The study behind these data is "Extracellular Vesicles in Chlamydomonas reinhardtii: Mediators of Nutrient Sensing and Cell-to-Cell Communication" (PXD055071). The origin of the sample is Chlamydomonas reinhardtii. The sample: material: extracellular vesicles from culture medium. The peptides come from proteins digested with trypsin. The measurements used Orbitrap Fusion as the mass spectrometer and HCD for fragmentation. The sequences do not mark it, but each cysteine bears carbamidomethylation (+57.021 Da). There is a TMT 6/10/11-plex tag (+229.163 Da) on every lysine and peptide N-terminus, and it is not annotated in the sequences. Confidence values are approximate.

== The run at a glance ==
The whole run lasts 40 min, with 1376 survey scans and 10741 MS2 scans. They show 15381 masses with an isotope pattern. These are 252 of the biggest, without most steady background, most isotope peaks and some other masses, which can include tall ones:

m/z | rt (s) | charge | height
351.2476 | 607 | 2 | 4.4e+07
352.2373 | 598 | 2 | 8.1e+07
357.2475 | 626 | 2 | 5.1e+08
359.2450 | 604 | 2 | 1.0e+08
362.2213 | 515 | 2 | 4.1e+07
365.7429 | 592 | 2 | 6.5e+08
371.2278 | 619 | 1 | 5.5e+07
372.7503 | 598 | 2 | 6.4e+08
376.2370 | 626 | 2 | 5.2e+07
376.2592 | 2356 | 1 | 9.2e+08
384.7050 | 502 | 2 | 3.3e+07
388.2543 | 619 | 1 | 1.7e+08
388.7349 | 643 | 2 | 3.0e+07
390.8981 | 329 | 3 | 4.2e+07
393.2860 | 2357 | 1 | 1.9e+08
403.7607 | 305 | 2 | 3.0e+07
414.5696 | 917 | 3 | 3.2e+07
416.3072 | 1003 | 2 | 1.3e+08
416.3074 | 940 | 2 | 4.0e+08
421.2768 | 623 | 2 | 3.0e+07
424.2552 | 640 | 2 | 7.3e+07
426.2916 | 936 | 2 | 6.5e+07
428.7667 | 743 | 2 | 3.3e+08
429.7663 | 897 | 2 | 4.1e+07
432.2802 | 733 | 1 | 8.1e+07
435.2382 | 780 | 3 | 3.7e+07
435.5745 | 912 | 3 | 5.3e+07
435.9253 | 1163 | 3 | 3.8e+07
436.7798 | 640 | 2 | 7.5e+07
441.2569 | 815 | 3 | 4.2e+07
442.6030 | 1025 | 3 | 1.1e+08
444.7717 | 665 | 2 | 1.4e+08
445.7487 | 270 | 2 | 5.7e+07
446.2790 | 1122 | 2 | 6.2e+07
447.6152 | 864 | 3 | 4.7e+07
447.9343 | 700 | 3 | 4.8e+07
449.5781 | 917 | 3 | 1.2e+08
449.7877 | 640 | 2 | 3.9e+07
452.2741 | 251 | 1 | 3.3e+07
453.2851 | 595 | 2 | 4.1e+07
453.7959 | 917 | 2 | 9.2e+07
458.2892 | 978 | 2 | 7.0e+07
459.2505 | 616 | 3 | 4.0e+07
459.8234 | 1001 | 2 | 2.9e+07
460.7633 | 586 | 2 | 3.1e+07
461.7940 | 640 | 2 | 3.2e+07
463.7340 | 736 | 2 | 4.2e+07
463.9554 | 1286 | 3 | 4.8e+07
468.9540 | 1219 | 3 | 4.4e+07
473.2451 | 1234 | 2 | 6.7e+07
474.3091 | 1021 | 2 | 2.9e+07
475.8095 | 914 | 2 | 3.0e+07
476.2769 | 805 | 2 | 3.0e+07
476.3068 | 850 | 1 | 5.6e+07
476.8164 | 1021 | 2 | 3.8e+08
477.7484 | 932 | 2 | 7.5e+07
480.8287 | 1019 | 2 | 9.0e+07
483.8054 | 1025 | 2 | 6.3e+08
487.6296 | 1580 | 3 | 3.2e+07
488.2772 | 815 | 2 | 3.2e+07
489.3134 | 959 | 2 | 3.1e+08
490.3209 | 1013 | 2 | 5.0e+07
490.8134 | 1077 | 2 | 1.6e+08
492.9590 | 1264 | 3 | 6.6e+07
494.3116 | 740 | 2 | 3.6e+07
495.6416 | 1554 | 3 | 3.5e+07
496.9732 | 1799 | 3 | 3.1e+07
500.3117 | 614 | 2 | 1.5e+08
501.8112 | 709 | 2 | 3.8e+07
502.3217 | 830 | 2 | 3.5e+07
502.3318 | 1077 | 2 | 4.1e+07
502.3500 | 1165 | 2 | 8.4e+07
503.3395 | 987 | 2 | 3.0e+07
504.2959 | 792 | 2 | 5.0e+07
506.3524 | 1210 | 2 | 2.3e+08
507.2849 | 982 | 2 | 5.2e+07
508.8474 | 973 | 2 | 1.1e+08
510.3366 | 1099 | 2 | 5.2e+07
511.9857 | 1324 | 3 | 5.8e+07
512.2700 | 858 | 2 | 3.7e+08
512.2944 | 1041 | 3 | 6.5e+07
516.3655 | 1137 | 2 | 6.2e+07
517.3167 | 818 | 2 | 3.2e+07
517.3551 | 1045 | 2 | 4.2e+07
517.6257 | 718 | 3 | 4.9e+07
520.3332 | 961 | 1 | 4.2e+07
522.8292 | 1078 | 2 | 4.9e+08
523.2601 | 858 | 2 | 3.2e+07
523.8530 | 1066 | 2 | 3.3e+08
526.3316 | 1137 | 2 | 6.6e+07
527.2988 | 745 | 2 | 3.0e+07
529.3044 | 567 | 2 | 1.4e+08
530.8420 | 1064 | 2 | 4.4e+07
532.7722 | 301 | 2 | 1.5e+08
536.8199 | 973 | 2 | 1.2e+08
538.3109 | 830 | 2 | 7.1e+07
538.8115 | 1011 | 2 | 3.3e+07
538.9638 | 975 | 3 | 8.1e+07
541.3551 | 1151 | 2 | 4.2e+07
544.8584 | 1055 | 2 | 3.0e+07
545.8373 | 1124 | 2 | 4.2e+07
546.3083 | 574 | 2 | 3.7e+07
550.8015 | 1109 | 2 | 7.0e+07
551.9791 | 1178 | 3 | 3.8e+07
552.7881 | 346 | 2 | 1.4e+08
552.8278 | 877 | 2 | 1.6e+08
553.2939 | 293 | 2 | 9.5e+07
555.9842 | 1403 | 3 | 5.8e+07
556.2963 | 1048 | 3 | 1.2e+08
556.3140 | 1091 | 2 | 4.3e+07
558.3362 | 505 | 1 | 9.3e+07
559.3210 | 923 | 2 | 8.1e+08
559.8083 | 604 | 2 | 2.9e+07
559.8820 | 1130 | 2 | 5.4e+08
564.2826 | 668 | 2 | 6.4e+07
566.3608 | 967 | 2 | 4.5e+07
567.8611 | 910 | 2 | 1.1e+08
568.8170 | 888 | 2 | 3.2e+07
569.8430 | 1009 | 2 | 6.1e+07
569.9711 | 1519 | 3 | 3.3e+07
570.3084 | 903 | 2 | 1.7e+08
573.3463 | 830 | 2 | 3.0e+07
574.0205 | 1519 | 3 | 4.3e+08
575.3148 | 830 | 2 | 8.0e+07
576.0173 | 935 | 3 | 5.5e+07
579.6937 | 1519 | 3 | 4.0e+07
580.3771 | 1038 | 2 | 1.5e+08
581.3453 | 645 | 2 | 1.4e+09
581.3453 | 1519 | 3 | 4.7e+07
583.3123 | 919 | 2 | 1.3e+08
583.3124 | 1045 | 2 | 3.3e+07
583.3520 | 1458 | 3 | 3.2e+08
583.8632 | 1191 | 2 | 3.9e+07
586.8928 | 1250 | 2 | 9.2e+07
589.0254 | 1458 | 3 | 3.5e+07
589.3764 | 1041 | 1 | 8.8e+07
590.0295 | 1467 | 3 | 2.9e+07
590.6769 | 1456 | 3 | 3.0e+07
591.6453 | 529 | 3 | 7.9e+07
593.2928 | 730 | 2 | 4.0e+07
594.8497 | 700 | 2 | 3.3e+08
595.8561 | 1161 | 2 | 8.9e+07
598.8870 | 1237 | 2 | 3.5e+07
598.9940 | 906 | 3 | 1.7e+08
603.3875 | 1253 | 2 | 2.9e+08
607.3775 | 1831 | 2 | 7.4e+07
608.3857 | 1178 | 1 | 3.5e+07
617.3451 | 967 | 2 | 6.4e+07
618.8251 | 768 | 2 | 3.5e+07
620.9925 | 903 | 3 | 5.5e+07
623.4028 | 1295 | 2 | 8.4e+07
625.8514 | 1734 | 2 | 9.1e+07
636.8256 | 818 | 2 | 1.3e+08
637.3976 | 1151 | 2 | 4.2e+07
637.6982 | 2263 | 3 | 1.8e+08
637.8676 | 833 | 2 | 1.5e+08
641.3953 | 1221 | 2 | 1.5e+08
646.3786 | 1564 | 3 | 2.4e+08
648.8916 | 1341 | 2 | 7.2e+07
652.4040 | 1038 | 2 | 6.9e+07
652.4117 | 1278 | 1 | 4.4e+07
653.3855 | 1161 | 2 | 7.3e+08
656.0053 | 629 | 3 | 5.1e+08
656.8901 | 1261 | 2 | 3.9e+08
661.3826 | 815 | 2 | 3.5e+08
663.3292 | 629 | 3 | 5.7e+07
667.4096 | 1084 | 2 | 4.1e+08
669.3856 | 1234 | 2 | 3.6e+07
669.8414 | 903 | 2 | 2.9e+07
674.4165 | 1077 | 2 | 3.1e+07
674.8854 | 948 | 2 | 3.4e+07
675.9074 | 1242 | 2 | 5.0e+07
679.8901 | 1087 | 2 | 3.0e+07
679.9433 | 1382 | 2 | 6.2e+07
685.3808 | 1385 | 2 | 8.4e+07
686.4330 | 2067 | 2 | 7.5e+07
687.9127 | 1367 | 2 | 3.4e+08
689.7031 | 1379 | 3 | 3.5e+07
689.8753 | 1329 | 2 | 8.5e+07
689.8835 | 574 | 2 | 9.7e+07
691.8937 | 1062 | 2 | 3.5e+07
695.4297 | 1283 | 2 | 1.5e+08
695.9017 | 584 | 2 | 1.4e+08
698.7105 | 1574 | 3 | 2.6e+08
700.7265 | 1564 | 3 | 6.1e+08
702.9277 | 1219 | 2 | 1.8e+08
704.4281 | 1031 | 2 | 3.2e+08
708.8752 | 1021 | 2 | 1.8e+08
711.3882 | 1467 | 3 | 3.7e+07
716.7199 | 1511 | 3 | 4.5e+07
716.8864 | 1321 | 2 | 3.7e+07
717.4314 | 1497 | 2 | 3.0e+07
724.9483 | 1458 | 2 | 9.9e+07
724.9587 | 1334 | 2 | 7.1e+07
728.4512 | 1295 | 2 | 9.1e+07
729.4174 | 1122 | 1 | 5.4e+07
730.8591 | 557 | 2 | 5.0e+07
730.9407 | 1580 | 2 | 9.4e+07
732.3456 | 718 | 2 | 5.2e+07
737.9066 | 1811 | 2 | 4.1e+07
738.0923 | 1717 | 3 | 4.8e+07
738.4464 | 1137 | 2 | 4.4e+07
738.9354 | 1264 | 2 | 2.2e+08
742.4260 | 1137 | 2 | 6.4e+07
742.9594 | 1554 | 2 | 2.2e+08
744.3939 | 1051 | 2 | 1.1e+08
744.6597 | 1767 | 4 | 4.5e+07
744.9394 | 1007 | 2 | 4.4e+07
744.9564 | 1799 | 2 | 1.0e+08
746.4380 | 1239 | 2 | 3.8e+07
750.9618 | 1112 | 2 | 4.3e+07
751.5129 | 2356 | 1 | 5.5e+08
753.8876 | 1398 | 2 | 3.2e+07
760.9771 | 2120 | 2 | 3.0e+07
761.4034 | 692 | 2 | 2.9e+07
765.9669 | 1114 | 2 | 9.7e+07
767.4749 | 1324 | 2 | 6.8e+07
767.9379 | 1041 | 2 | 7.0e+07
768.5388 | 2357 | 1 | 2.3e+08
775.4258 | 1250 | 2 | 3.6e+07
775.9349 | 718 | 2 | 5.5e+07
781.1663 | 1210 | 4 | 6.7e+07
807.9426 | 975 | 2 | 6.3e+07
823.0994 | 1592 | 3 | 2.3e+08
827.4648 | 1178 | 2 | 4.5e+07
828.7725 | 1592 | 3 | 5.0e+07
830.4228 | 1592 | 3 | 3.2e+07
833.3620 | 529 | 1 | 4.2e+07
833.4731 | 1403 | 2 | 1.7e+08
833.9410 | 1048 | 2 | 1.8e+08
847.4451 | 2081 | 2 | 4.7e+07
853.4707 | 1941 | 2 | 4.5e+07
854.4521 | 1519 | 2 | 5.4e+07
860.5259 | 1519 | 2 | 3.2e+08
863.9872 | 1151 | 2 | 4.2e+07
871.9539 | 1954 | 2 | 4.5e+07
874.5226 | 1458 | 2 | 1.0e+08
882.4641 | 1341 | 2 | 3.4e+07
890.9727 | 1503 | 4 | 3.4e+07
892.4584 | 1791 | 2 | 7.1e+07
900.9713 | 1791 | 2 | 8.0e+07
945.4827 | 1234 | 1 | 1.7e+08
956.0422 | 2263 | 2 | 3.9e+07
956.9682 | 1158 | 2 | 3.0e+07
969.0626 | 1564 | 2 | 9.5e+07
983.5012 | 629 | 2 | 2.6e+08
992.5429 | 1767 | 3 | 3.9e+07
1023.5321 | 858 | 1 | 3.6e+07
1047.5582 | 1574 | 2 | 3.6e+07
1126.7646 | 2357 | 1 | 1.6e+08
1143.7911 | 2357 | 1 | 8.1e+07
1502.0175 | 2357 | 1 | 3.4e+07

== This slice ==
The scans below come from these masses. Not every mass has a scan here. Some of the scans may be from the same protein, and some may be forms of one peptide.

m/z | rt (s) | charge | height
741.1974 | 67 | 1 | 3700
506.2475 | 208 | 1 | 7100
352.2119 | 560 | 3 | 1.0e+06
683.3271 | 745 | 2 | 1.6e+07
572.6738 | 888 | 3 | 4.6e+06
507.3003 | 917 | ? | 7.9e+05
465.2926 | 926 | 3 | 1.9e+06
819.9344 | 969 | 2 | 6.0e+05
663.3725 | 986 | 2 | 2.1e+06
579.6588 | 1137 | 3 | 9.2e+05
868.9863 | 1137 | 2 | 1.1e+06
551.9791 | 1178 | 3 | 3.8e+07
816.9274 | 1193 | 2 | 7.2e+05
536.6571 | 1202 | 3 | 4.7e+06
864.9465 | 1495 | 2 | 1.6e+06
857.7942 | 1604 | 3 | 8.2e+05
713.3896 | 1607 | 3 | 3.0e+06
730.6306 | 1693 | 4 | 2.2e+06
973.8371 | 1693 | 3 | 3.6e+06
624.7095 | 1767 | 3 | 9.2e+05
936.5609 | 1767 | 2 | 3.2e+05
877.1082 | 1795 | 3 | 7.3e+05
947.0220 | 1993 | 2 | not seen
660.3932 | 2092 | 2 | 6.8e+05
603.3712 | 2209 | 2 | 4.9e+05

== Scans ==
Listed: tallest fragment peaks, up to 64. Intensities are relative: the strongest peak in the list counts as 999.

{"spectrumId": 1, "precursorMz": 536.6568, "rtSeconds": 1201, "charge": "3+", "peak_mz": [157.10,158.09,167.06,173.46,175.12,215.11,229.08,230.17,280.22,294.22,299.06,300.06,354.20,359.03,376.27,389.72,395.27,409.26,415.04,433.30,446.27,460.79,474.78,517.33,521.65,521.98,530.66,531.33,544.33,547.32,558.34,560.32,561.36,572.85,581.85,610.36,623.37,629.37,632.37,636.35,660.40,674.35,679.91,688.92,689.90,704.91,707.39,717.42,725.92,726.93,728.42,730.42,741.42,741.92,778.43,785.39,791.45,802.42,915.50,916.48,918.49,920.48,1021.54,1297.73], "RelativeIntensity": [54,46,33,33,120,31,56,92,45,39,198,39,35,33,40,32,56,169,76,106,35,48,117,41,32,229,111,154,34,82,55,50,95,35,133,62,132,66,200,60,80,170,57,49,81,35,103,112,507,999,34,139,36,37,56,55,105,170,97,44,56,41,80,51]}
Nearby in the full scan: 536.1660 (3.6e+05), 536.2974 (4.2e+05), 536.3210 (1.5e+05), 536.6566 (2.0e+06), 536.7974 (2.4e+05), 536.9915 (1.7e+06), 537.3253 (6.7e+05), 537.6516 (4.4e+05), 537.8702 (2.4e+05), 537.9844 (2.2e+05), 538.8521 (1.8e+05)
Match: KTEMLTTLGR, 0.99
Protein: Uncharacterized protein (CHLRE_04g226850v5, A0A2K3DUQ0)
Labelled peaks: y1-NH3 158.09 | y1 175.12 | y2-NH3 215.11 | tag ion 230.17 | b1++ 294.22 | b3++ 409.26 | y4 446.27 | b4++ 474.78 | parent-H2O+++ 530.66 | b5++ 531.33 | y5 547.32 | b6-H2O++ 572.85 | b6++ 581.85 | b7-H2O++ 623.37 | b7++ 632.37 | y6 660.40 | b8-H2O++ 679.91 | b8++ 688.92 | b9++ 717.42 | y7 791.45 | y8 920.48 | y9 1021.54

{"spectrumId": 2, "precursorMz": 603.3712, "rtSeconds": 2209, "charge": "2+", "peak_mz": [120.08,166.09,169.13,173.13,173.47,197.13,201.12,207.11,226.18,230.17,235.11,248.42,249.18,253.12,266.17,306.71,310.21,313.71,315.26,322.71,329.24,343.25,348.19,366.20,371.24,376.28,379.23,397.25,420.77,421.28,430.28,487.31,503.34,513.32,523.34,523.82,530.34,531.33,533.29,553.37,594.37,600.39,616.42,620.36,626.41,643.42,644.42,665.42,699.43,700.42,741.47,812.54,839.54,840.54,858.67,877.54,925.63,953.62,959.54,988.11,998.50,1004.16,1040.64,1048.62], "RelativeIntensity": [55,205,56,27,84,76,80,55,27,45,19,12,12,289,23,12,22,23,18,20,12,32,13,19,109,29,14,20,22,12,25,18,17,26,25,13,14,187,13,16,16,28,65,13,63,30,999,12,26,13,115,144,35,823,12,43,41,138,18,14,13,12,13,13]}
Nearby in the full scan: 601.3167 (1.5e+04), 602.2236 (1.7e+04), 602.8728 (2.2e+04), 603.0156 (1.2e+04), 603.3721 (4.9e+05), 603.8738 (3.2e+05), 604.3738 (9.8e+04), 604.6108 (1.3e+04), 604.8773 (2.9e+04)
Match: ISTLPVISF, 0.99
Protein: Uncharacterized protein (CHLRE_04g226850v5, A0A2K3DUQ0)
Labelled peaks: imm. F 120.08 | y1 166.09 | int(PV-CO) 169.13 | int(IS-CO) 173.13 | int(PV) 197.13 | int(IS) 201.12 | tag ion 230.17 | y2-H2O 235.11 | y2 253.12 | int(LPV) 310.21 | a1 315.26 | b1 343.25 | y3-H2O 348.19 | y3 366.20 | int(PVIS) 397.25 | b2 430.28 | a3 503.34 | b3-H2O 513.32 | b3 531.33 | a4 616.42 | b4-H2O 626.41 | b4 644.42 | b5 741.47 | a6 812.54 | b6 840.54 | a7 925.63 | b7 953.62

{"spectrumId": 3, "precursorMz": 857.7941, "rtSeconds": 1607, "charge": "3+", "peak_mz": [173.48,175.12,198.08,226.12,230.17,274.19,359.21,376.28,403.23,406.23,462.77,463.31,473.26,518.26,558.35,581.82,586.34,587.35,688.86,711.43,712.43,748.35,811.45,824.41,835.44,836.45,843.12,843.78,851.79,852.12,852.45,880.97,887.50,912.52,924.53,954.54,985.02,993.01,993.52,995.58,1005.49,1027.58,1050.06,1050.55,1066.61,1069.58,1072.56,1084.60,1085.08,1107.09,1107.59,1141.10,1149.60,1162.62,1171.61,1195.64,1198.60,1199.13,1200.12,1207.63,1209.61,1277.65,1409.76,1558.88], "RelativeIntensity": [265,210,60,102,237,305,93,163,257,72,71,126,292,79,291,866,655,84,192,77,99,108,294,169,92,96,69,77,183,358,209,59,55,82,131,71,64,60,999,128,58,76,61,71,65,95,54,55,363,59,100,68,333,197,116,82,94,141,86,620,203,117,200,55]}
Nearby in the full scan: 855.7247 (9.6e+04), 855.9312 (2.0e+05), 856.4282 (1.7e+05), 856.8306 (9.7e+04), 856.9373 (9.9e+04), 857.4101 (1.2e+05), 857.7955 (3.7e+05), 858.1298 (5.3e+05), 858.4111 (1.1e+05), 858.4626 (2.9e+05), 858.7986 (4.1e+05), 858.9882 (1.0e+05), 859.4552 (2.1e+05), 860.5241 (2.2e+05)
Match: ENIPQIAAEVDGKTEDEVR, 0.99
Protein: Chromatin-remodelling complex ATPase ISWI2 (CHLRE_12g508150v5, Q4JLR9)
Labelled peaks: y1 175.12 | int(PQ) 226.12 | tag ion 230.17 | y2 274.19 | b1 359.21 | y3 403.23 | b2 473.26 | y4 518.26 | a3 558.35 | y8++ 581.82 | b3 586.34 | y10++ 688.86 | y6 748.35 | b5 811.45 | y13++ 824.41 | parent-H2O+++ 851.79 | parent-NH3+++ 852.12 | y14++ 880.97 | b13++ 912.52 | b6 924.53 | b14-NH3++ 954.54 | y16-NH3++ 985.02 | y16++ 993.52 | b7 995.58 | b15++ 1027.58 | y17++ 1050.06 | b8 1066.61 | b16++ 1085.08 | y18++ 1107.09 | y18++ isotope 1107.59 | b17-NH3++ 1141.10 | b17++ 1149.60 | y8 1162.62 | b9 1195.64 | b18++ 1199.13 | y9 1277.65 | b11 1409.76

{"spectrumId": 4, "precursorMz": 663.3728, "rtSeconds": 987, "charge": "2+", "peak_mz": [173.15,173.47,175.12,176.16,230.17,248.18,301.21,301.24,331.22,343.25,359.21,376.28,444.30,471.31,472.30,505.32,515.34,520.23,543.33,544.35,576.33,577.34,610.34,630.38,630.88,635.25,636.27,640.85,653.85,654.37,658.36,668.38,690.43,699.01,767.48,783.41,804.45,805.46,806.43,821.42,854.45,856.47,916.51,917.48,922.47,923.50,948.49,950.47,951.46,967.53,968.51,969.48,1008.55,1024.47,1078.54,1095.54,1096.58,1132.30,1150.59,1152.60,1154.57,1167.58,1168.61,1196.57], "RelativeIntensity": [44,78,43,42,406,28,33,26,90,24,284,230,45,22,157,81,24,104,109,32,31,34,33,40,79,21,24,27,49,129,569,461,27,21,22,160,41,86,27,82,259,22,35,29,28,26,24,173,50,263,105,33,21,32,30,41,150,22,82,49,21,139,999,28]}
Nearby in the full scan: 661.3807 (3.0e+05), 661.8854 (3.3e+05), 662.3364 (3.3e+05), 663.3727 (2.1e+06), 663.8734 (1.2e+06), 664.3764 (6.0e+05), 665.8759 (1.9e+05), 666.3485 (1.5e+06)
Match: ELADYEK, 0.99
Protein: Chromatin-remodelling complex ATPase ISWI2 (CHLRE_12g508150v5, Q4JLR9)
Labelled peaks: tag ion 230.17 | a1 331.22 | b1 359.21 | y1 376.28 | a2 444.30 | b2 472.30 | y2 505.32 | a3 515.34 | b3 543.33 | parent-H2O++ 654.37 | b4 658.36 | y3 668.38 | y4 783.41 | y5 854.45 | a6 922.47 | b6 950.47 | y6 967.53

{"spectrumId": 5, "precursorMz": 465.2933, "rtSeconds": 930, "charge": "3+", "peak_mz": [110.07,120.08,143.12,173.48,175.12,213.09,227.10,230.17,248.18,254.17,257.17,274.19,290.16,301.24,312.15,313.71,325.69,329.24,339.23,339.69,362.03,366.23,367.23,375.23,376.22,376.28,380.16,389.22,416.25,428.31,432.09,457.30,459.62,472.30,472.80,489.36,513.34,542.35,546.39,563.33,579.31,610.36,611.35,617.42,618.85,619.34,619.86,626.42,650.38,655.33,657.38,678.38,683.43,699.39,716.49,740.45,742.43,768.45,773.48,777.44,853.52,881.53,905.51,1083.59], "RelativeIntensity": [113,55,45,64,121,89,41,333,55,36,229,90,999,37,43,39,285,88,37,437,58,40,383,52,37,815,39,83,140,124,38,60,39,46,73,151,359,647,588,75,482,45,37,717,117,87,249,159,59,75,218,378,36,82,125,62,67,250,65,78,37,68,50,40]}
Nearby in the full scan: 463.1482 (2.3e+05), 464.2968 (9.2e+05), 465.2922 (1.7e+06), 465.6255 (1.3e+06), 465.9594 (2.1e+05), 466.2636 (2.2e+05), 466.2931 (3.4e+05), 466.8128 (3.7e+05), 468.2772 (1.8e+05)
Match: HPDVVAGIK, 0.99
Protein: EF-hand domain-containing protein (CHLRE_03g197500v5, A0A2K3DYQ5)
Labelled peaks: imm. H 110.07 | int(PD) 213.09 | tag ion 230.17 | b3++ 290.16 | int(PDV) 312.15 | a1 339.23 | b4++ 339.69 | b1 367.23 | y1 376.28 | b5++ 389.22 | parent-NH3+++ 459.62 | y2 489.36 | y3 546.39 | b3 579.31 | y4 617.42 | a4 650.38 | b4 678.38 | y5 716.49 | b5 777.44 | b7 905.51

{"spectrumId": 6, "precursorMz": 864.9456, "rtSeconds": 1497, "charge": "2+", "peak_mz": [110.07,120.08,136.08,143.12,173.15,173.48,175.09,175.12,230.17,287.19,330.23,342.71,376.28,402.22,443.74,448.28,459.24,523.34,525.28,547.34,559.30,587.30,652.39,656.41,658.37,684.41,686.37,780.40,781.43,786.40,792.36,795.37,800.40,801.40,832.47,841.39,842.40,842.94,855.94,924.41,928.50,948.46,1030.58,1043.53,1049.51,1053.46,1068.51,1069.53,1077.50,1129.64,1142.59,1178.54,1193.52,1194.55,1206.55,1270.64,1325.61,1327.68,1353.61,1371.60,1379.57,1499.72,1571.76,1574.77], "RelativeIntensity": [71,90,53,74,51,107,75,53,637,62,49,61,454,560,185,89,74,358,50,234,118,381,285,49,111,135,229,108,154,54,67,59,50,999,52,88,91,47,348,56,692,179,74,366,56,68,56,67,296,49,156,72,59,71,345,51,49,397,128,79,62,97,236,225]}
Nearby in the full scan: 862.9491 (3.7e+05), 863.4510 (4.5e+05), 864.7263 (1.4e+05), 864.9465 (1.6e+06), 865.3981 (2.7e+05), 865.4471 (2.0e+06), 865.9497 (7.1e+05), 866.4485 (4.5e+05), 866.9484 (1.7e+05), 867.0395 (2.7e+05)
Match: GDGQVDFEEFK, 0.99
Protein: EF-hand domain-containing protein (CHLRE_03g197500v5, A0A2K3DYQ5)
Labelled peaks: imm. F 120.08 | tag ion 230.17 | b1 287.19 | y1 376.28 | b2 402.22 | b3 459.24 | y2 523.34 | a4 559.30 | b4 587.30 | y3 652.39 | a5 658.37 | b5 686.37 | y4 781.43 | b6 801.40 | parent-H2O++ 855.94 | y5 928.50 | b7 948.46 | y6 1043.53 | a8 1049.51 | b8 1077.50 | y7 1142.59 | b9 1206.55 | y8 1270.64 | a10 1325.61 | y9 1327.68 | b10 1353.61

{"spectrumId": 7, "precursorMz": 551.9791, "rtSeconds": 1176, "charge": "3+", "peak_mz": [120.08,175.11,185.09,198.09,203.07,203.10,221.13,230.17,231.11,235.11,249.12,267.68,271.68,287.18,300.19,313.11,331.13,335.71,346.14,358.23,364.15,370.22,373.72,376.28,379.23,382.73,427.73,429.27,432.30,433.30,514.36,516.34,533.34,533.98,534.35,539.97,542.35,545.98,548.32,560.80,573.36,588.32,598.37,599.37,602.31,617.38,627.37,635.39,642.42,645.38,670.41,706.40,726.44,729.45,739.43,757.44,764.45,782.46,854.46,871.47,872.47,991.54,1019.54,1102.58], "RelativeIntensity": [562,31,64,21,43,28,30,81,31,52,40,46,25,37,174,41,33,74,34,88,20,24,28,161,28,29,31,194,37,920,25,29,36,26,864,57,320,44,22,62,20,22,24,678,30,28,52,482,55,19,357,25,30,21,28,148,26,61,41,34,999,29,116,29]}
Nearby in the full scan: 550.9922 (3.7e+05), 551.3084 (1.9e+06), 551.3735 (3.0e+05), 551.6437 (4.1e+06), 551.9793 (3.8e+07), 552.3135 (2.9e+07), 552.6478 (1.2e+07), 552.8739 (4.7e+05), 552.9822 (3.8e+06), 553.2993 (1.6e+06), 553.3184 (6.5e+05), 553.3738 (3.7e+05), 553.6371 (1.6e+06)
Match: no confident match

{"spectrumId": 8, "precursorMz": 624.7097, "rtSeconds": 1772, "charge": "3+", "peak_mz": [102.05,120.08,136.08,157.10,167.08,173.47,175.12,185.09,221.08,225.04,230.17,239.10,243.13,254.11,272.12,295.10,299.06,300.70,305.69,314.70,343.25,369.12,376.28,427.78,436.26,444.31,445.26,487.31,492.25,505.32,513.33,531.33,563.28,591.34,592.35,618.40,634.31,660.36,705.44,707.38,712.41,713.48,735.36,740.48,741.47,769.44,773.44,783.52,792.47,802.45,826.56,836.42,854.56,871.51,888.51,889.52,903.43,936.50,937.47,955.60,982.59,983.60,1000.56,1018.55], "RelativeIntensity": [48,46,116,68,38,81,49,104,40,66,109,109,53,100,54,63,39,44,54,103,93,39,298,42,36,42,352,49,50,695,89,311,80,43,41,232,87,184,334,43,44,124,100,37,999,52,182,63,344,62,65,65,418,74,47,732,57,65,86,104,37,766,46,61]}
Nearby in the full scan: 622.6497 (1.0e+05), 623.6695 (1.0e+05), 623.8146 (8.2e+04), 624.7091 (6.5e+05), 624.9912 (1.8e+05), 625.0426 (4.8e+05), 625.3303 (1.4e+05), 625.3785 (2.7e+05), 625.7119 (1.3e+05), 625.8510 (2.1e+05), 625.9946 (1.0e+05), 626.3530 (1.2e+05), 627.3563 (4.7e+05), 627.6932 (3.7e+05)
Match: ITSPLLEPSSIEK, 0.99
Protein: Proteasome subunit alpha type (CHLRE_17g724350v5, A8J6K9)
Labelled peaks: imm. E 102.05 | int(SP-CO) 157.10 | int(SP-H2O) 167.08 | int(SP) 185.09 | tag ion 230.17 | int(LE) 243.13 | int(PSS-H2O) 254.11 | int(PSS) 272.12 | y3-H2O++ 300.70 | b1 343.25 | y1 376.28 | y6-H2O++ 436.26 | b2 444.31 | y6++ 445.26 | y2-H2O 487.31 | y2 505.32 | b3-H2O 513.33 | b3 531.33 | y3 618.40 | y4 705.44 | a5 713.48 | b5 741.47 | y5 792.47 | a6 826.56 | b6 854.56 | y6-H2O 871.51 | y6 889.52 | a7 955.60 | b7 983.60 | y7-H2O 1000.56

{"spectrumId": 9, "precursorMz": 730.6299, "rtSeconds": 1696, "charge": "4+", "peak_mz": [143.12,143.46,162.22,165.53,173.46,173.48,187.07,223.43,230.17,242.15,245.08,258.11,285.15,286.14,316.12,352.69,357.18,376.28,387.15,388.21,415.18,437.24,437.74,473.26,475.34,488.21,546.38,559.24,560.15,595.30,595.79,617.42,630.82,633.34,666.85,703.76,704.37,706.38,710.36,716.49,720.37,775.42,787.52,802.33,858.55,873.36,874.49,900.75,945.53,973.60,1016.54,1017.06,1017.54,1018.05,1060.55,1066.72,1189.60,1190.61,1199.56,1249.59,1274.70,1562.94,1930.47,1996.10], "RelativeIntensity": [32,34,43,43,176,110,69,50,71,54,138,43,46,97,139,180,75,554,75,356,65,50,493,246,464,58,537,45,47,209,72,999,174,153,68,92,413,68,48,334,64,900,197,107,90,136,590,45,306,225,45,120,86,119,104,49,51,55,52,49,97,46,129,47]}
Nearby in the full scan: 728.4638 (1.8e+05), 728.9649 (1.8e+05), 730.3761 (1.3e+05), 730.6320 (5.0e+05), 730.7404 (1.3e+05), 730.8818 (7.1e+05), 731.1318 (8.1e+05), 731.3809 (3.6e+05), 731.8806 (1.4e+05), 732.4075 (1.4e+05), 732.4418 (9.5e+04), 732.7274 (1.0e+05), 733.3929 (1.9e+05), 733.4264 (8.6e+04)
Match: TSSGAAAVADEAAAGDASDVDAAVAAVK, 0.99
Protein: Uncharacterized protein (CHLRE_04g226850v5, A0A2K3DUQ0)
Labelled peaks: int(AD) 187.07 | tag ion 230.17 | int(DE) 245.08 | int(DAA) 258.11 | int(VAD) 286.14 | int(ADE) 316.12 | int(AVAD) 357.18 | y1 376.28 | int(ADEA) 387.15 | int(VADE) 415.18 | y2 475.34 | y3 546.38 | y4 617.42 | b5 633.34 | b6 704.37 | y5 716.49 | b7 775.42 | y6 787.52 | y7 858.55 | b8 874.49 | b9 945.53 | y8 973.60 | b10 1060.55 | b11 1189.60 | b11 isotope 1190.61 | y11 1274.70

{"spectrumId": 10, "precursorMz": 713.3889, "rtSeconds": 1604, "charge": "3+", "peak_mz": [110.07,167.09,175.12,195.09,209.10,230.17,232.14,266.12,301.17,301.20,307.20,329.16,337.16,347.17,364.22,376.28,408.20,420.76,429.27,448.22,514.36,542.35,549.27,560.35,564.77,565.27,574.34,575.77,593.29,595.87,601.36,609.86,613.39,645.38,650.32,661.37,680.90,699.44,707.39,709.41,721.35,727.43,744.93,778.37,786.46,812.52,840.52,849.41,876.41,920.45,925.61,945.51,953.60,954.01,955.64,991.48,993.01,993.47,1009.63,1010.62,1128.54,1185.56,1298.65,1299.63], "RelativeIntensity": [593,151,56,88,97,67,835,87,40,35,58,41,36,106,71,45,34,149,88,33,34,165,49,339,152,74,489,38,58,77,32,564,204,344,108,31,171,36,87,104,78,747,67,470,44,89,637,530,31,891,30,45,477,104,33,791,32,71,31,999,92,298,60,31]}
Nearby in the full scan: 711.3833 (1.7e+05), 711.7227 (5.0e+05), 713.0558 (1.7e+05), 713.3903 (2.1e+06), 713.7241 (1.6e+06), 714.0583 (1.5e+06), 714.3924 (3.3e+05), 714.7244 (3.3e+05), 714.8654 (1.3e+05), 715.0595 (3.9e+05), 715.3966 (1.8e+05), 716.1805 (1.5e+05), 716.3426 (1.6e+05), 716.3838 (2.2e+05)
Match: AQLANLLGHAAAGATTTN(deam)GR, 0.99
Protein: Uncharacterized protein (CHLRE_04g226850v5, A0A2K3DUQ0)
Labelled peaks: imm. H 110.07 | int(GH-CO) 167.09 | y1 175.12 | int(GH) 195.09 | int(HA) 209.10 | tag ion 230.17 | y2 232.14 | int(GHA) 266.12 | y3-H2O 329.16 | int(GHAA) 337.16 | y3 347.17 | b2 429.27 | y4 448.22 | a3 514.36 | b3 542.35 | y5 549.27 | y12++ 564.77 | b9++ 574.34 | y13++ 593.29 | b10++ 609.86 | b4 613.39 | b11++ 645.38 | y6 650.32 | b12++ 680.90 | a5 699.44 | parent-H2O+++ 707.39 | b13++ 709.41 | y7 721.35 | b5 727.43 | b14++ 744.93 | y8 778.37 | a6 812.52 | b6 840.52 | y9 849.41 | y10 920.45 | a7 925.61 | b18-NH3++ 945.51 | b7 953.60 | b18++ 954.01 | y11 991.48 | b8 1010.62 | y12 1128.54 | y13 1185.56 | y14 1298.65

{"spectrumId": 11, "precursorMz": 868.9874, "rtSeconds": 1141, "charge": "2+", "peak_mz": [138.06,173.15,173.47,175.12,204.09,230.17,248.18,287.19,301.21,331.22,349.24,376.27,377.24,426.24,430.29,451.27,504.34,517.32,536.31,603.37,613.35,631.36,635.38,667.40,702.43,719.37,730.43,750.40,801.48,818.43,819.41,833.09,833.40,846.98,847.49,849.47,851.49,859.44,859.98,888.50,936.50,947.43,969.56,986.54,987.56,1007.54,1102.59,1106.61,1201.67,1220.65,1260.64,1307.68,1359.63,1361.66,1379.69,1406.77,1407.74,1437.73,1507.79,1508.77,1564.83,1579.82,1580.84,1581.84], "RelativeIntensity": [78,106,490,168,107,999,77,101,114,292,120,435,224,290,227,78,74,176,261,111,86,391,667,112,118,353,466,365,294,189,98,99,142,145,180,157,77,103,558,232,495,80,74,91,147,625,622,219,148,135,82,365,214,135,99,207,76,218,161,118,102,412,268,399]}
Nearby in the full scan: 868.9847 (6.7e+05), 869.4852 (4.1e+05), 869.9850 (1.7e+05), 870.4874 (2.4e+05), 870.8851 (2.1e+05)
Match: TVSNVASVDVCK, 0.99
Protein: Apple domain-containing protein (CHLRE_16g692200v5, A0A2K3CSI6)
Labelled peaks: tag ion 230.17 | b1 331.22 | y1 376.27 | b2 430.29 | b3 517.32 | y2 536.31 | b4-H2O 613.35 | b4 631.36 | y3 635.38 | a5 702.43 | b5 730.43 | y4 750.40 | b6 801.48 | y5 849.47 | parent-H2O++ 859.98 | b7 888.50 | y6 936.50 | b8-H2O 969.56 | b8 987.56 | y7 1007.54 | b9 1102.59 | y8 1106.61 | b10 1201.67 | y9 1220.65 | y10 1307.68 | y11 1406.77

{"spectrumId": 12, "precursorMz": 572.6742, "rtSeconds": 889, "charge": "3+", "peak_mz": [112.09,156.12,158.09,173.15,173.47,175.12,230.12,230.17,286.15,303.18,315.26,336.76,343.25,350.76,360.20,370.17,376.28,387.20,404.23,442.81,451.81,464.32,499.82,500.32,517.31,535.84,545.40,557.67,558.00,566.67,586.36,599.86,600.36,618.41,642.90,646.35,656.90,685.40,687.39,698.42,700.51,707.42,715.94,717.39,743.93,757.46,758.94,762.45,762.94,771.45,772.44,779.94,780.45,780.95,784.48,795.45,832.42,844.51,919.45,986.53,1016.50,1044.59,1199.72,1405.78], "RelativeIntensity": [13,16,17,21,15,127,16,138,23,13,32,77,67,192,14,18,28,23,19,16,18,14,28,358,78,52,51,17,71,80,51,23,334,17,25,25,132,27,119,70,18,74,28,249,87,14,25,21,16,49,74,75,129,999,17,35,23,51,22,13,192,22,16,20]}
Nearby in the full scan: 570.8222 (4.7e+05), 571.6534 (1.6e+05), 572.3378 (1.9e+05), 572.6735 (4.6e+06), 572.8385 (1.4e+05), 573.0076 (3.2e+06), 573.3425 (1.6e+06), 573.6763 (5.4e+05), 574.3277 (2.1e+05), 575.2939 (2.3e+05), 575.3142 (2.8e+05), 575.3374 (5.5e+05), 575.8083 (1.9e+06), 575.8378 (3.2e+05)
Match: LKPSDAEITQR, 0.99
Protein: Chitin-binding type-4 domain-containing protein (CHLRE_06g273100v5, A0A2K3DNH4)
Labelled peaks: imm. R-NH3 112.09 | y1-NH3 158.09 | y1 175.12 | int(TQ) 230.12 | tag ion 230.17 | y2-NH3 286.15 | y2 303.18 | a1 315.26 | b1 343.25 | b2++ 350.76 | y3-NH3 387.20 | y3 404.23 | b4++ 442.81 | b5++ 500.32 | y4 517.31 | b6++ 535.84 | parent-H2O+++ 566.67 | b7++ 600.36 | y5 646.35 | b8++ 656.90 | y10++ 687.39 | b9-H2O++ 698.42 | b2 700.51 | b9++ 707.42 | y6 717.39 | b10-H2O++ 762.45 | b10-NH3++ 762.94 | b10++ 771.45 | y7 832.42 | y8 919.45 | y9 1016.50

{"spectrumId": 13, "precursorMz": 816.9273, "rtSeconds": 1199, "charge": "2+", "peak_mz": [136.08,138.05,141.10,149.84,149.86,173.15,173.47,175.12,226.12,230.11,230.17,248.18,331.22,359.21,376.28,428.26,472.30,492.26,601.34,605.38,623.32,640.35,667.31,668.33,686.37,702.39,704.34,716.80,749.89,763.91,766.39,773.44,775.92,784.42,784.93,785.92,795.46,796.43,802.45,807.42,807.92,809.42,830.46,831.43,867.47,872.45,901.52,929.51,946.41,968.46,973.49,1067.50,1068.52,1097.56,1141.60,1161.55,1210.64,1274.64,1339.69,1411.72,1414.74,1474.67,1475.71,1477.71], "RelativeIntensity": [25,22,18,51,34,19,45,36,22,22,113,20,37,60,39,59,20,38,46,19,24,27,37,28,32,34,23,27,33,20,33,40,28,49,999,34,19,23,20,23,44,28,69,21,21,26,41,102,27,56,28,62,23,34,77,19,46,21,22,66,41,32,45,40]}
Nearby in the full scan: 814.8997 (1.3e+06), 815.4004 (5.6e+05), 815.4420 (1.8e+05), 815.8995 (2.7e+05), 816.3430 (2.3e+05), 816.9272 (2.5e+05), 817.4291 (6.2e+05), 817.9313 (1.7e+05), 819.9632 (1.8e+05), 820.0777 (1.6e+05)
Match: ELETAGVPDM(ox)LGR, 0.99
Protein: STAS domain-containing protein (CHLRE_10g457750v5, A0A2K3DBM3)
Labelled peaks: y1 175.12 | int(TAG) 230.11 | tag ion 230.17 | a1 331.22 | b1 359.21 | y4-CH4SO 428.26 | b2 472.30 | y4 492.26 | b3 601.34 | y6-CH4SO 640.35 | b4 702.39 | y6 704.34 | b5 773.44 | parent-CH4SO++ 784.93 | y8-CH4SO 796.43 | a6 802.45 | parent-H2O++ 807.92 | b6 830.46 | y9-CH4SO 867.47 | a7 901.52 | b7 929.51 | y11-CH4SO 1097.56 | b9 1141.60 | y11 1161.55 | y12-CH4SO 1210.64 | y12 1274.64

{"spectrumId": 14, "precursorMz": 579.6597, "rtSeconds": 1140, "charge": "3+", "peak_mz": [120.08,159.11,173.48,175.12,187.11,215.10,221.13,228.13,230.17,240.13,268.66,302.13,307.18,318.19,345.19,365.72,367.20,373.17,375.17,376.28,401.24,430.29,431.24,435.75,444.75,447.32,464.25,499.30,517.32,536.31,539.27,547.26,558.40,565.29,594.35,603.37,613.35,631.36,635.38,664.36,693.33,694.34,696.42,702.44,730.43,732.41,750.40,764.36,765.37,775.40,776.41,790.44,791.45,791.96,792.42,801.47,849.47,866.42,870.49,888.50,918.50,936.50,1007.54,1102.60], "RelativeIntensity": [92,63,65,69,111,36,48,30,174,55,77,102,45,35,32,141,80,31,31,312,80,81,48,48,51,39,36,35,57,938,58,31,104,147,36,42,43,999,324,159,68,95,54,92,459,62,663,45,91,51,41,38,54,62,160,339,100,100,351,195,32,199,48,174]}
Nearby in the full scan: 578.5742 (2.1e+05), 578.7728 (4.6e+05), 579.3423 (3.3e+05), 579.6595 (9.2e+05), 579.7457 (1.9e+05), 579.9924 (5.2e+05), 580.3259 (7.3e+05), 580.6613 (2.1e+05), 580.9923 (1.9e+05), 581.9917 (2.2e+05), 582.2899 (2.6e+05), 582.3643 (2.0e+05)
The same neutral mass as scan 11, at another charge and at about the same time. The peaks in common include scan 11's b9, y1, y2, y3, y4, y5, y6 and y7.
Match: TVSNVASVDVCK, 0.99
Protein: Apple domain-containing protein (CHLRE_16g692200v5, A0A2K3CSI6)
Labelled peaks: int(VS-CO) 159.11 | int(VS) 187.11 | int(VD) 215.10 | tag ion 230.17 | y2++ 268.66 | int(SVD) 302.13 | y3++ 318.19 | y1 376.28 | b2 430.29 | b3-H2O 499.30 | b3 517.32 | y2 536.31 | a4 603.37 | b4-H2O 613.35 | b4 631.36 | y3 635.38 | a5 702.44 | b5 730.43 | y4 750.40 | b6 801.47 | y5 849.47 | b7-H2O 870.49 | b7 888.50 | y6-H2O 918.50 | y6 936.50 | y7 1007.54 | b9 1102.60

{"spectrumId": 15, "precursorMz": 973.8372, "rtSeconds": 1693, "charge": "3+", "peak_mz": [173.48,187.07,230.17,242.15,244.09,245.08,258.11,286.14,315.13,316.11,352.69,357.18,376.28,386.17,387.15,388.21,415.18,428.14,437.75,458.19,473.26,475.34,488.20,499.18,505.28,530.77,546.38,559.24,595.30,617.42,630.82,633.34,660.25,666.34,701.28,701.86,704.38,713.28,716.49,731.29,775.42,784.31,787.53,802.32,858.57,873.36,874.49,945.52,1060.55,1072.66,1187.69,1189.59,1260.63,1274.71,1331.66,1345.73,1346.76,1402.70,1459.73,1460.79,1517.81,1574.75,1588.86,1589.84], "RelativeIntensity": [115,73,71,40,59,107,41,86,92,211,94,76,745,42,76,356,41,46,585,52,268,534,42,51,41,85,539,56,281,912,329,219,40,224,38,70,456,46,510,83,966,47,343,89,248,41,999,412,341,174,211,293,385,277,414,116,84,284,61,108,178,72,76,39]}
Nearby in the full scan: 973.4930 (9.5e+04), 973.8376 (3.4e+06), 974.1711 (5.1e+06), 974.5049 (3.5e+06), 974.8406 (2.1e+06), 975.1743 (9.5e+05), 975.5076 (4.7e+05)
The same neutral mass as scan 9, in a different charge state and at about the same time. The peaks in common include that scan's y1, y2, y3, y4, y5, y6, y7 and y11.
Match: TSSGAAAVADEAAAGDASDVDAAVAAVK, 0.99
Protein: Uncharacterized protein (CHLRE_04g226850v5, A0A2K3DUQ0)
Labelled peaks: int(AD) 187.07 | tag ion 230.17 | int(AAV) 242.15 | int(AGD) 244.09 | int(DE) 245.08 | int(DAA) 258.11 | int(VAD) 286.14 | int(AAGD) 315.13 | int(ADE) 316.11 | int(AVAD) 357.18 | y1 376.28 | int(ADEA) 387.15 | int(VADE) 415.18 | y2 475.34 | b3 505.28 | y3 546.38 | y4 617.42 | b5 633.34 | b6 704.38 | y5 716.49 | b7 775.42 | y6 787.53 | y7 858.57 | b8 874.49 | b9 945.52 | b10 1060.55 | y9 1072.66 | y10 1187.69 | b11 1189.59 | b12 1260.63 | y11 1274.71 | b13 1331.66 | b14 1402.70 | b15 1459.73 | y13 1460.79 | y14 1517.81 | b16 1574.75

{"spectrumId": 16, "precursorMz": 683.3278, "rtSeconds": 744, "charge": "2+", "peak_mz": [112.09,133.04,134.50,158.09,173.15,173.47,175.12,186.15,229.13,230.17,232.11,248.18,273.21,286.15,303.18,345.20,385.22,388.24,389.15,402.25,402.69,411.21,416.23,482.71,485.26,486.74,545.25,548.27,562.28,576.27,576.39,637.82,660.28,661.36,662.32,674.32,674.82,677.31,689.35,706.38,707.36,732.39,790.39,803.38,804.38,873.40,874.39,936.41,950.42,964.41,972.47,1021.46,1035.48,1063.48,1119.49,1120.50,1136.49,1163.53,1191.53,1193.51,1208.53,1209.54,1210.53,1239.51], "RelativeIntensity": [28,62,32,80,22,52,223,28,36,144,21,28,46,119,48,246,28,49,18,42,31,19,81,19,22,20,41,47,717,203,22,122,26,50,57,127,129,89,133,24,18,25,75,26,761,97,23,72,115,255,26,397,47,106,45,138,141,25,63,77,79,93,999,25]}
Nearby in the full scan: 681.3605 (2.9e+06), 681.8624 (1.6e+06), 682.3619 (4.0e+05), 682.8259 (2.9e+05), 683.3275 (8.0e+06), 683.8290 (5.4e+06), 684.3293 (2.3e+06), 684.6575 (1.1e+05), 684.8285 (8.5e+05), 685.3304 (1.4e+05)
Match: DACLDCVGAR, 0.99
Protein: Chitin-binding type-4 domain-containing protein (CHLRE_06g273100v5, A0A2K3DNH4)
Labelled peaks: imm. R-NH3 112.09 | imm. C(cam) 133.04 | y1-NH3 158.09 | y1 175.12 | y2-NH3 229.13 | tag ion 230.17 | y3-NH3 286.15 | y3 303.18 | b1 345.20 | y4-NH3 385.22 | a2 388.24 | int(CLD) 389.15 | y4 402.25 | b2 416.23 | y5-NH3 545.25 | a3 548.27 | y5 562.28 | b3 576.27 | y6-NH3 660.28 | a4 661.36 | parent-H2O++ 674.32 | parent-NH3++ 674.82 | y6 677.31 | b4 689.35 | y7 790.39 | b5 804.38 | a6 936.41 | y8 950.42 | b6 964.41 | y9 1021.46 | a7 1035.48 | b7 1063.48 | b8 1120.50 | b9 1191.53

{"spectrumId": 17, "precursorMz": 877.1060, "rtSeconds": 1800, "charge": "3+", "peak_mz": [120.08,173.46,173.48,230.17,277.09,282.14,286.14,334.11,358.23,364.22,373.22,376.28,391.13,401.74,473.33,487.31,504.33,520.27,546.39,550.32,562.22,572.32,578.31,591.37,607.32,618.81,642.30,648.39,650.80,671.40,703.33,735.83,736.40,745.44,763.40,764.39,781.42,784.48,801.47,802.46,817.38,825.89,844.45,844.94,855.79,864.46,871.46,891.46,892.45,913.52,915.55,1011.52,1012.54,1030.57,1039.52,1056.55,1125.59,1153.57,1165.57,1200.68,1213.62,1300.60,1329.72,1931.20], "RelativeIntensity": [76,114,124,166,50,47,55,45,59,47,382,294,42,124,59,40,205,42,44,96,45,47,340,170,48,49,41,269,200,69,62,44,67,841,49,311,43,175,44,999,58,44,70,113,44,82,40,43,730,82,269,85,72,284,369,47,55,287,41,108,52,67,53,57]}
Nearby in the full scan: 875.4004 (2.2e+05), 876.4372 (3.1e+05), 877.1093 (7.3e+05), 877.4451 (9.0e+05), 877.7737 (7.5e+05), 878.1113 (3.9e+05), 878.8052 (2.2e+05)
Match: QGYWQFNM(ox)EGLDLGPGSQK, 0.99
Protein: Uncharacterized protein (CHLRE_04g226850v5, A0A2K3DUQ0)
Labelled peaks: imm. F 120.08 | tag ion 230.17 | int(M(ox)E) 277.09 | int(GLD) 286.14 | int(M(ox)EG) 334.11 | b1 358.23 | y5-H2O++ 364.22 | y5++ 373.22 | y1 376.28 | int(NM(ox)E) 391.13 | y6++ 401.74 | y2-NH3 487.31 | y2 504.33 | a3 550.32 | b3 578.31 | y3 591.37 | y4 648.39 | a4 736.40 | y5 745.44 | b4 764.39 | y6 802.46 | a5 864.46 | b5 892.45 | y7 915.55 | a6 1011.52 | y8 1030.57 | b6 1039.52 | b7 1153.57 | y10 1200.68 | b8 1300.60 | y11 1329.72

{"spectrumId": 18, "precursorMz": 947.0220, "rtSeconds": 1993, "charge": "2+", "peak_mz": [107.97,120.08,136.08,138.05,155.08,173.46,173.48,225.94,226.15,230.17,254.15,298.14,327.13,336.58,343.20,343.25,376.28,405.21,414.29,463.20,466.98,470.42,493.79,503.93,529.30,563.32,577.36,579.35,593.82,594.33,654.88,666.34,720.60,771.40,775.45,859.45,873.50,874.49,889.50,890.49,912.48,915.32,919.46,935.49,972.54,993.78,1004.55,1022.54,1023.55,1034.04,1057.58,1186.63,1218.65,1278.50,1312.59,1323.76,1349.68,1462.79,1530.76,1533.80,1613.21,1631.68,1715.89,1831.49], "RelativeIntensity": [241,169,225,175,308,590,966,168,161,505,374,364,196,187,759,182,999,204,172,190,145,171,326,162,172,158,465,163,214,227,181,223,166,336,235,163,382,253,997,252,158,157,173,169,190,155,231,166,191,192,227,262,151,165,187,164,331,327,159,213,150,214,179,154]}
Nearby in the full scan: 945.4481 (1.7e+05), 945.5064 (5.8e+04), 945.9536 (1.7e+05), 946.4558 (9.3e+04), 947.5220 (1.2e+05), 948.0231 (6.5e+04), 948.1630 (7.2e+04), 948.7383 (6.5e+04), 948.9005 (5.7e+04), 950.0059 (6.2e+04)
Match: none found

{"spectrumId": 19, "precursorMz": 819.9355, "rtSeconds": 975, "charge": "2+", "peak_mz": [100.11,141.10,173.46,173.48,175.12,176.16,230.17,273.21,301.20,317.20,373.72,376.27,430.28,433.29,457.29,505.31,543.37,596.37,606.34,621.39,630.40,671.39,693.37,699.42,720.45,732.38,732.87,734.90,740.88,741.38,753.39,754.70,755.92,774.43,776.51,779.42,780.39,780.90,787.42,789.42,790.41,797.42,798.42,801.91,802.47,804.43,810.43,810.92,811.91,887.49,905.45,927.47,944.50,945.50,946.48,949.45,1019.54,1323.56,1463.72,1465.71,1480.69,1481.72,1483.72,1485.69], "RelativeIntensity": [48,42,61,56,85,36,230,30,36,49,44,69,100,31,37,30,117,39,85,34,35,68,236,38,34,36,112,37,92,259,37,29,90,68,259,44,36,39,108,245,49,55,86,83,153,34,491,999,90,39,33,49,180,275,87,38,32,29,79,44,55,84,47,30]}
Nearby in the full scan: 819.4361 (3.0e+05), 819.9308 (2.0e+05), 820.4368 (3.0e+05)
Match: no reliable match

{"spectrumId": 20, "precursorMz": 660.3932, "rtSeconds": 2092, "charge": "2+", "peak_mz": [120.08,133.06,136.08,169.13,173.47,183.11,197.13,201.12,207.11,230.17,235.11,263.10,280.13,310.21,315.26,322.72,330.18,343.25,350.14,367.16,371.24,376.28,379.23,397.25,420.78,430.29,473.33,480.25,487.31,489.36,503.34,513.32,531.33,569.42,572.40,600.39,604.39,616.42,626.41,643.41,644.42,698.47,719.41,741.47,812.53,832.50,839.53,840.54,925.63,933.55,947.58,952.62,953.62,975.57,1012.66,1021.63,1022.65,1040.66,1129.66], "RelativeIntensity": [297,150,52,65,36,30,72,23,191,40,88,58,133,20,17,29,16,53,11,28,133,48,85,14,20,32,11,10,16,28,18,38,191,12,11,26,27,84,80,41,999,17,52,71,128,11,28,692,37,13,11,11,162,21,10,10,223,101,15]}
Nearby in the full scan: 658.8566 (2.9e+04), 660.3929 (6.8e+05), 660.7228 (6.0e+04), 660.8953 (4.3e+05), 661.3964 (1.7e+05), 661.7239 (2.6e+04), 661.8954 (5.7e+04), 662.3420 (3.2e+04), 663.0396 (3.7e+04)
Compared with scan 2, this peptide measures about 114.04 Da heavier. The peaks in common include that scan's b1, b2, b3, b4, b5, b6 and b7. Shifted by that mass: that scan's y1 to 280.13 (y2 here), y2 to 367.16 (y3 here), y3 to 480.25 (y4 here).
Match: ISTLPVISFN, 0.99
Protein: Uncharacterized protein (CHLRE_04g226850v5, A0A2K3DUQ0)
Labelled peaks: imm. F 120.08 | y1 133.06 | int(PV-CO) 169.13 | int(IS-H2O) 183.11 | int(PV) 197.13 | int(IS) 201.12 | int(SF-CO) 207.11 | tag ion 230.17 | int(SF) 235.11 | y2-NH3 263.10 | y2 280.13 | int(LPV) 310.21 | a1 315.26 | b1 343.25 | y3-NH3 350.14 | y3 367.16 | int(PVIS) 397.25 | b2 430.29 | y4 480.25 | a3 503.34 | b3-H2O 513.32 | b3 531.33 | a4 616.42 | b4-H2O 626.41 | b4 644.42 | b5 741.47 | b6 840.54 | a7 925.63 | b7 953.62 | a8 1012.66 | b8-H2O 1022.65 | b8 1040.66

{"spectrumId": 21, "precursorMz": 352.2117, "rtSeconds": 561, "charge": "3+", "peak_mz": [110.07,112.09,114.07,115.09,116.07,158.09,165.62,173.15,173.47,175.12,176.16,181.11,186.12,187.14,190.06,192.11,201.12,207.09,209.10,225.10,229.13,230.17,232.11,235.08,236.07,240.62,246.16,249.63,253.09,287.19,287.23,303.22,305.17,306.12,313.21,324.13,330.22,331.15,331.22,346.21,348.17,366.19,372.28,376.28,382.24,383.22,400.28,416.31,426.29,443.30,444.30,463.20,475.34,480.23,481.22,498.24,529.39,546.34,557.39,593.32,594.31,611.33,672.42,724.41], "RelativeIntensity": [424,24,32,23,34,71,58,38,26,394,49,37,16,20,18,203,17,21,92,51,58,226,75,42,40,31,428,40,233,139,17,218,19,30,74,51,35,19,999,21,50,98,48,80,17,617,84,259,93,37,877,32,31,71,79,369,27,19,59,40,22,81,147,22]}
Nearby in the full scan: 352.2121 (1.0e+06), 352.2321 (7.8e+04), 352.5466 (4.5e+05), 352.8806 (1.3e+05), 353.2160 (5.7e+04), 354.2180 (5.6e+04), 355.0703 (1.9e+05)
Match: TLIDHAR, 0.99
Protein: Proteasome subunit alpha type (CHLRE_17g724350v5, A8J6K9)
Labelled peaks: imm. H 110.07 | imm. R-NH3 112.09 | y1-NH3 158.09 | y1 175.12 | int(HA-CO) 181.11 | y3++ 192.11 | int(HA) 209.10 | int(DH-CO) 225.10 | y2-NH3 229.13 | tag ion 230.17 | y4-H2O++ 240.62 | y2 246.16 | y4++ 249.63 | int(DH) 253.09 | a1 303.22 | int(DHA) 324.13 | b1 331.22 | parent-H2O+++ 346.21 | y3-NH3 366.19 | y3 383.22 | a2 416.31 | b2-H2O 426.29 | b2 444.30 | y4-H2O 480.23 | y4-NH3 481.22 | y4 498.24 | a3 529.39 | b3 557.39 | y5-H2O 593.32 | y5 611.33 | b4 672.42 | y6 724.41

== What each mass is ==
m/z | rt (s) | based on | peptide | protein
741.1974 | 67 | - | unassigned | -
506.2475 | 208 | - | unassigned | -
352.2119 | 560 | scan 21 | TLIDHAR | Proteasome subunit alpha type (A8J6K9)
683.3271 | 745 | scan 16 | DACLDCVGAR | Chitin-binding type-4 domain-containing protein (A0A2K3DNH4)
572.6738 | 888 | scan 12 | LKPSDAEITQR | Chitin-binding type-4 domain-containing protein (A0A2K3DNH4)
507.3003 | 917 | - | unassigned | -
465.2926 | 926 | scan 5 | HPDVVAGIK | EF-hand domain-containing protein (A0A2K3DYQ5)
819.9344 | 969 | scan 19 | unassigned | -
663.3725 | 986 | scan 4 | ELADYEK | Chromatin-remodelling complex ATPase ISWI2 (Q4JLR9)
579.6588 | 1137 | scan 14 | TVSNVASVDVCK | Apple domain-containing protein (A0A2K3CSI6)
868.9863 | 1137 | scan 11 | TVSNVASVDVCK | Apple domain-containing protein (A0A2K3CSI6)
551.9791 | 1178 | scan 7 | unassigned | -
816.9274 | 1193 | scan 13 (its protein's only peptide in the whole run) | ELETAGVPDM(ox)LGR | STAS domain-containing protein (A0A2K3DBM3) (rests on one peptide)
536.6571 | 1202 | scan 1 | KTEMLTTLGR | Uncharacterized protein (A0A2K3DUQ0)
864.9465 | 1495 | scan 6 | GDGQVDFEEFK | EF-hand domain-containing protein (A0A2K3DYQ5)
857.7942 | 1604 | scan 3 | ENIPQIAAEVDGKTEDEVR | Chromatin-remodelling complex ATPase ISWI2 (Q4JLR9)
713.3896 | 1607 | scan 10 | AQLANLLGHAAAGATTTN(deam)GR | Uncharacterized protein (A0A2K3DUQ0)
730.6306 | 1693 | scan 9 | TSSGAAAVADEAAAGDASDVDAAVAAVK | Uncharacterized protein (A0A2K3DUQ0)
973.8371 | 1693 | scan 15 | TSSGAAAVADEAAAGDASDVDAAVAAVK | Uncharacterized protein (A0A2K3DUQ0)
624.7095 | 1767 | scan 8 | ITSPLLEPSSIEK | Proteasome subunit alpha type (A8J6K9)
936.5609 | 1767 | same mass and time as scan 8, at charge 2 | ITSPLLEPSSIEK | Proteasome subunit alpha type (A8J6K9)
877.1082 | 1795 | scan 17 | QGYWQFNM(ox)EGLDLGPGSQK | Uncharacterized protein (A0A2K3DUQ0)
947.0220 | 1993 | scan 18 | unassigned | -
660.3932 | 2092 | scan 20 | ISTLPVISFN | Uncharacterized protein (A0A2K3DUQ0)
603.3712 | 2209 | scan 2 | ISTLPVISF | Uncharacterized protein (A0A2K3DUQ0)

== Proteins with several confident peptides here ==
- Scans 1, 2, 9, 10, 15, 17 and 20: 6 peptides of Uncharacterized protein (CHLRE_04g226850v5, A0A2K3DUQ0). These scans cover residues 36-45, 252-270, 369-416 and 501-510 of its 578 residues.
- Scans 3 and 4: 2 peptides of Chromatin-remodelling complex ATPase ISWI2 (CHLRE_12g508150v5, Q4JLR9). These scans cover residues 867-885 and 897-903 of its 1086 residues.
- Scans 5 and 6: 2 peptides of EF-hand domain-containing protein (CHLRE_03g197500v5, A0A2K3DYQ5). These scans cover residues 259-267 and 289-299 of its 456 residues.
- Scans 8 and 21: 2 peptides of Proteasome subunit alpha type (CHLRE_17g724350v5, A8J6K9). These scans cover residues 54-66 and 87-93 of its 241 residues.
- Scans 12 and 16: 2 peptides of Chitin-binding type-4 domain-containing protein (CHLRE_06g273100v5, A0A2K3DNH4). These scans cover residues 152-162 and 431-440 of its 493 residues.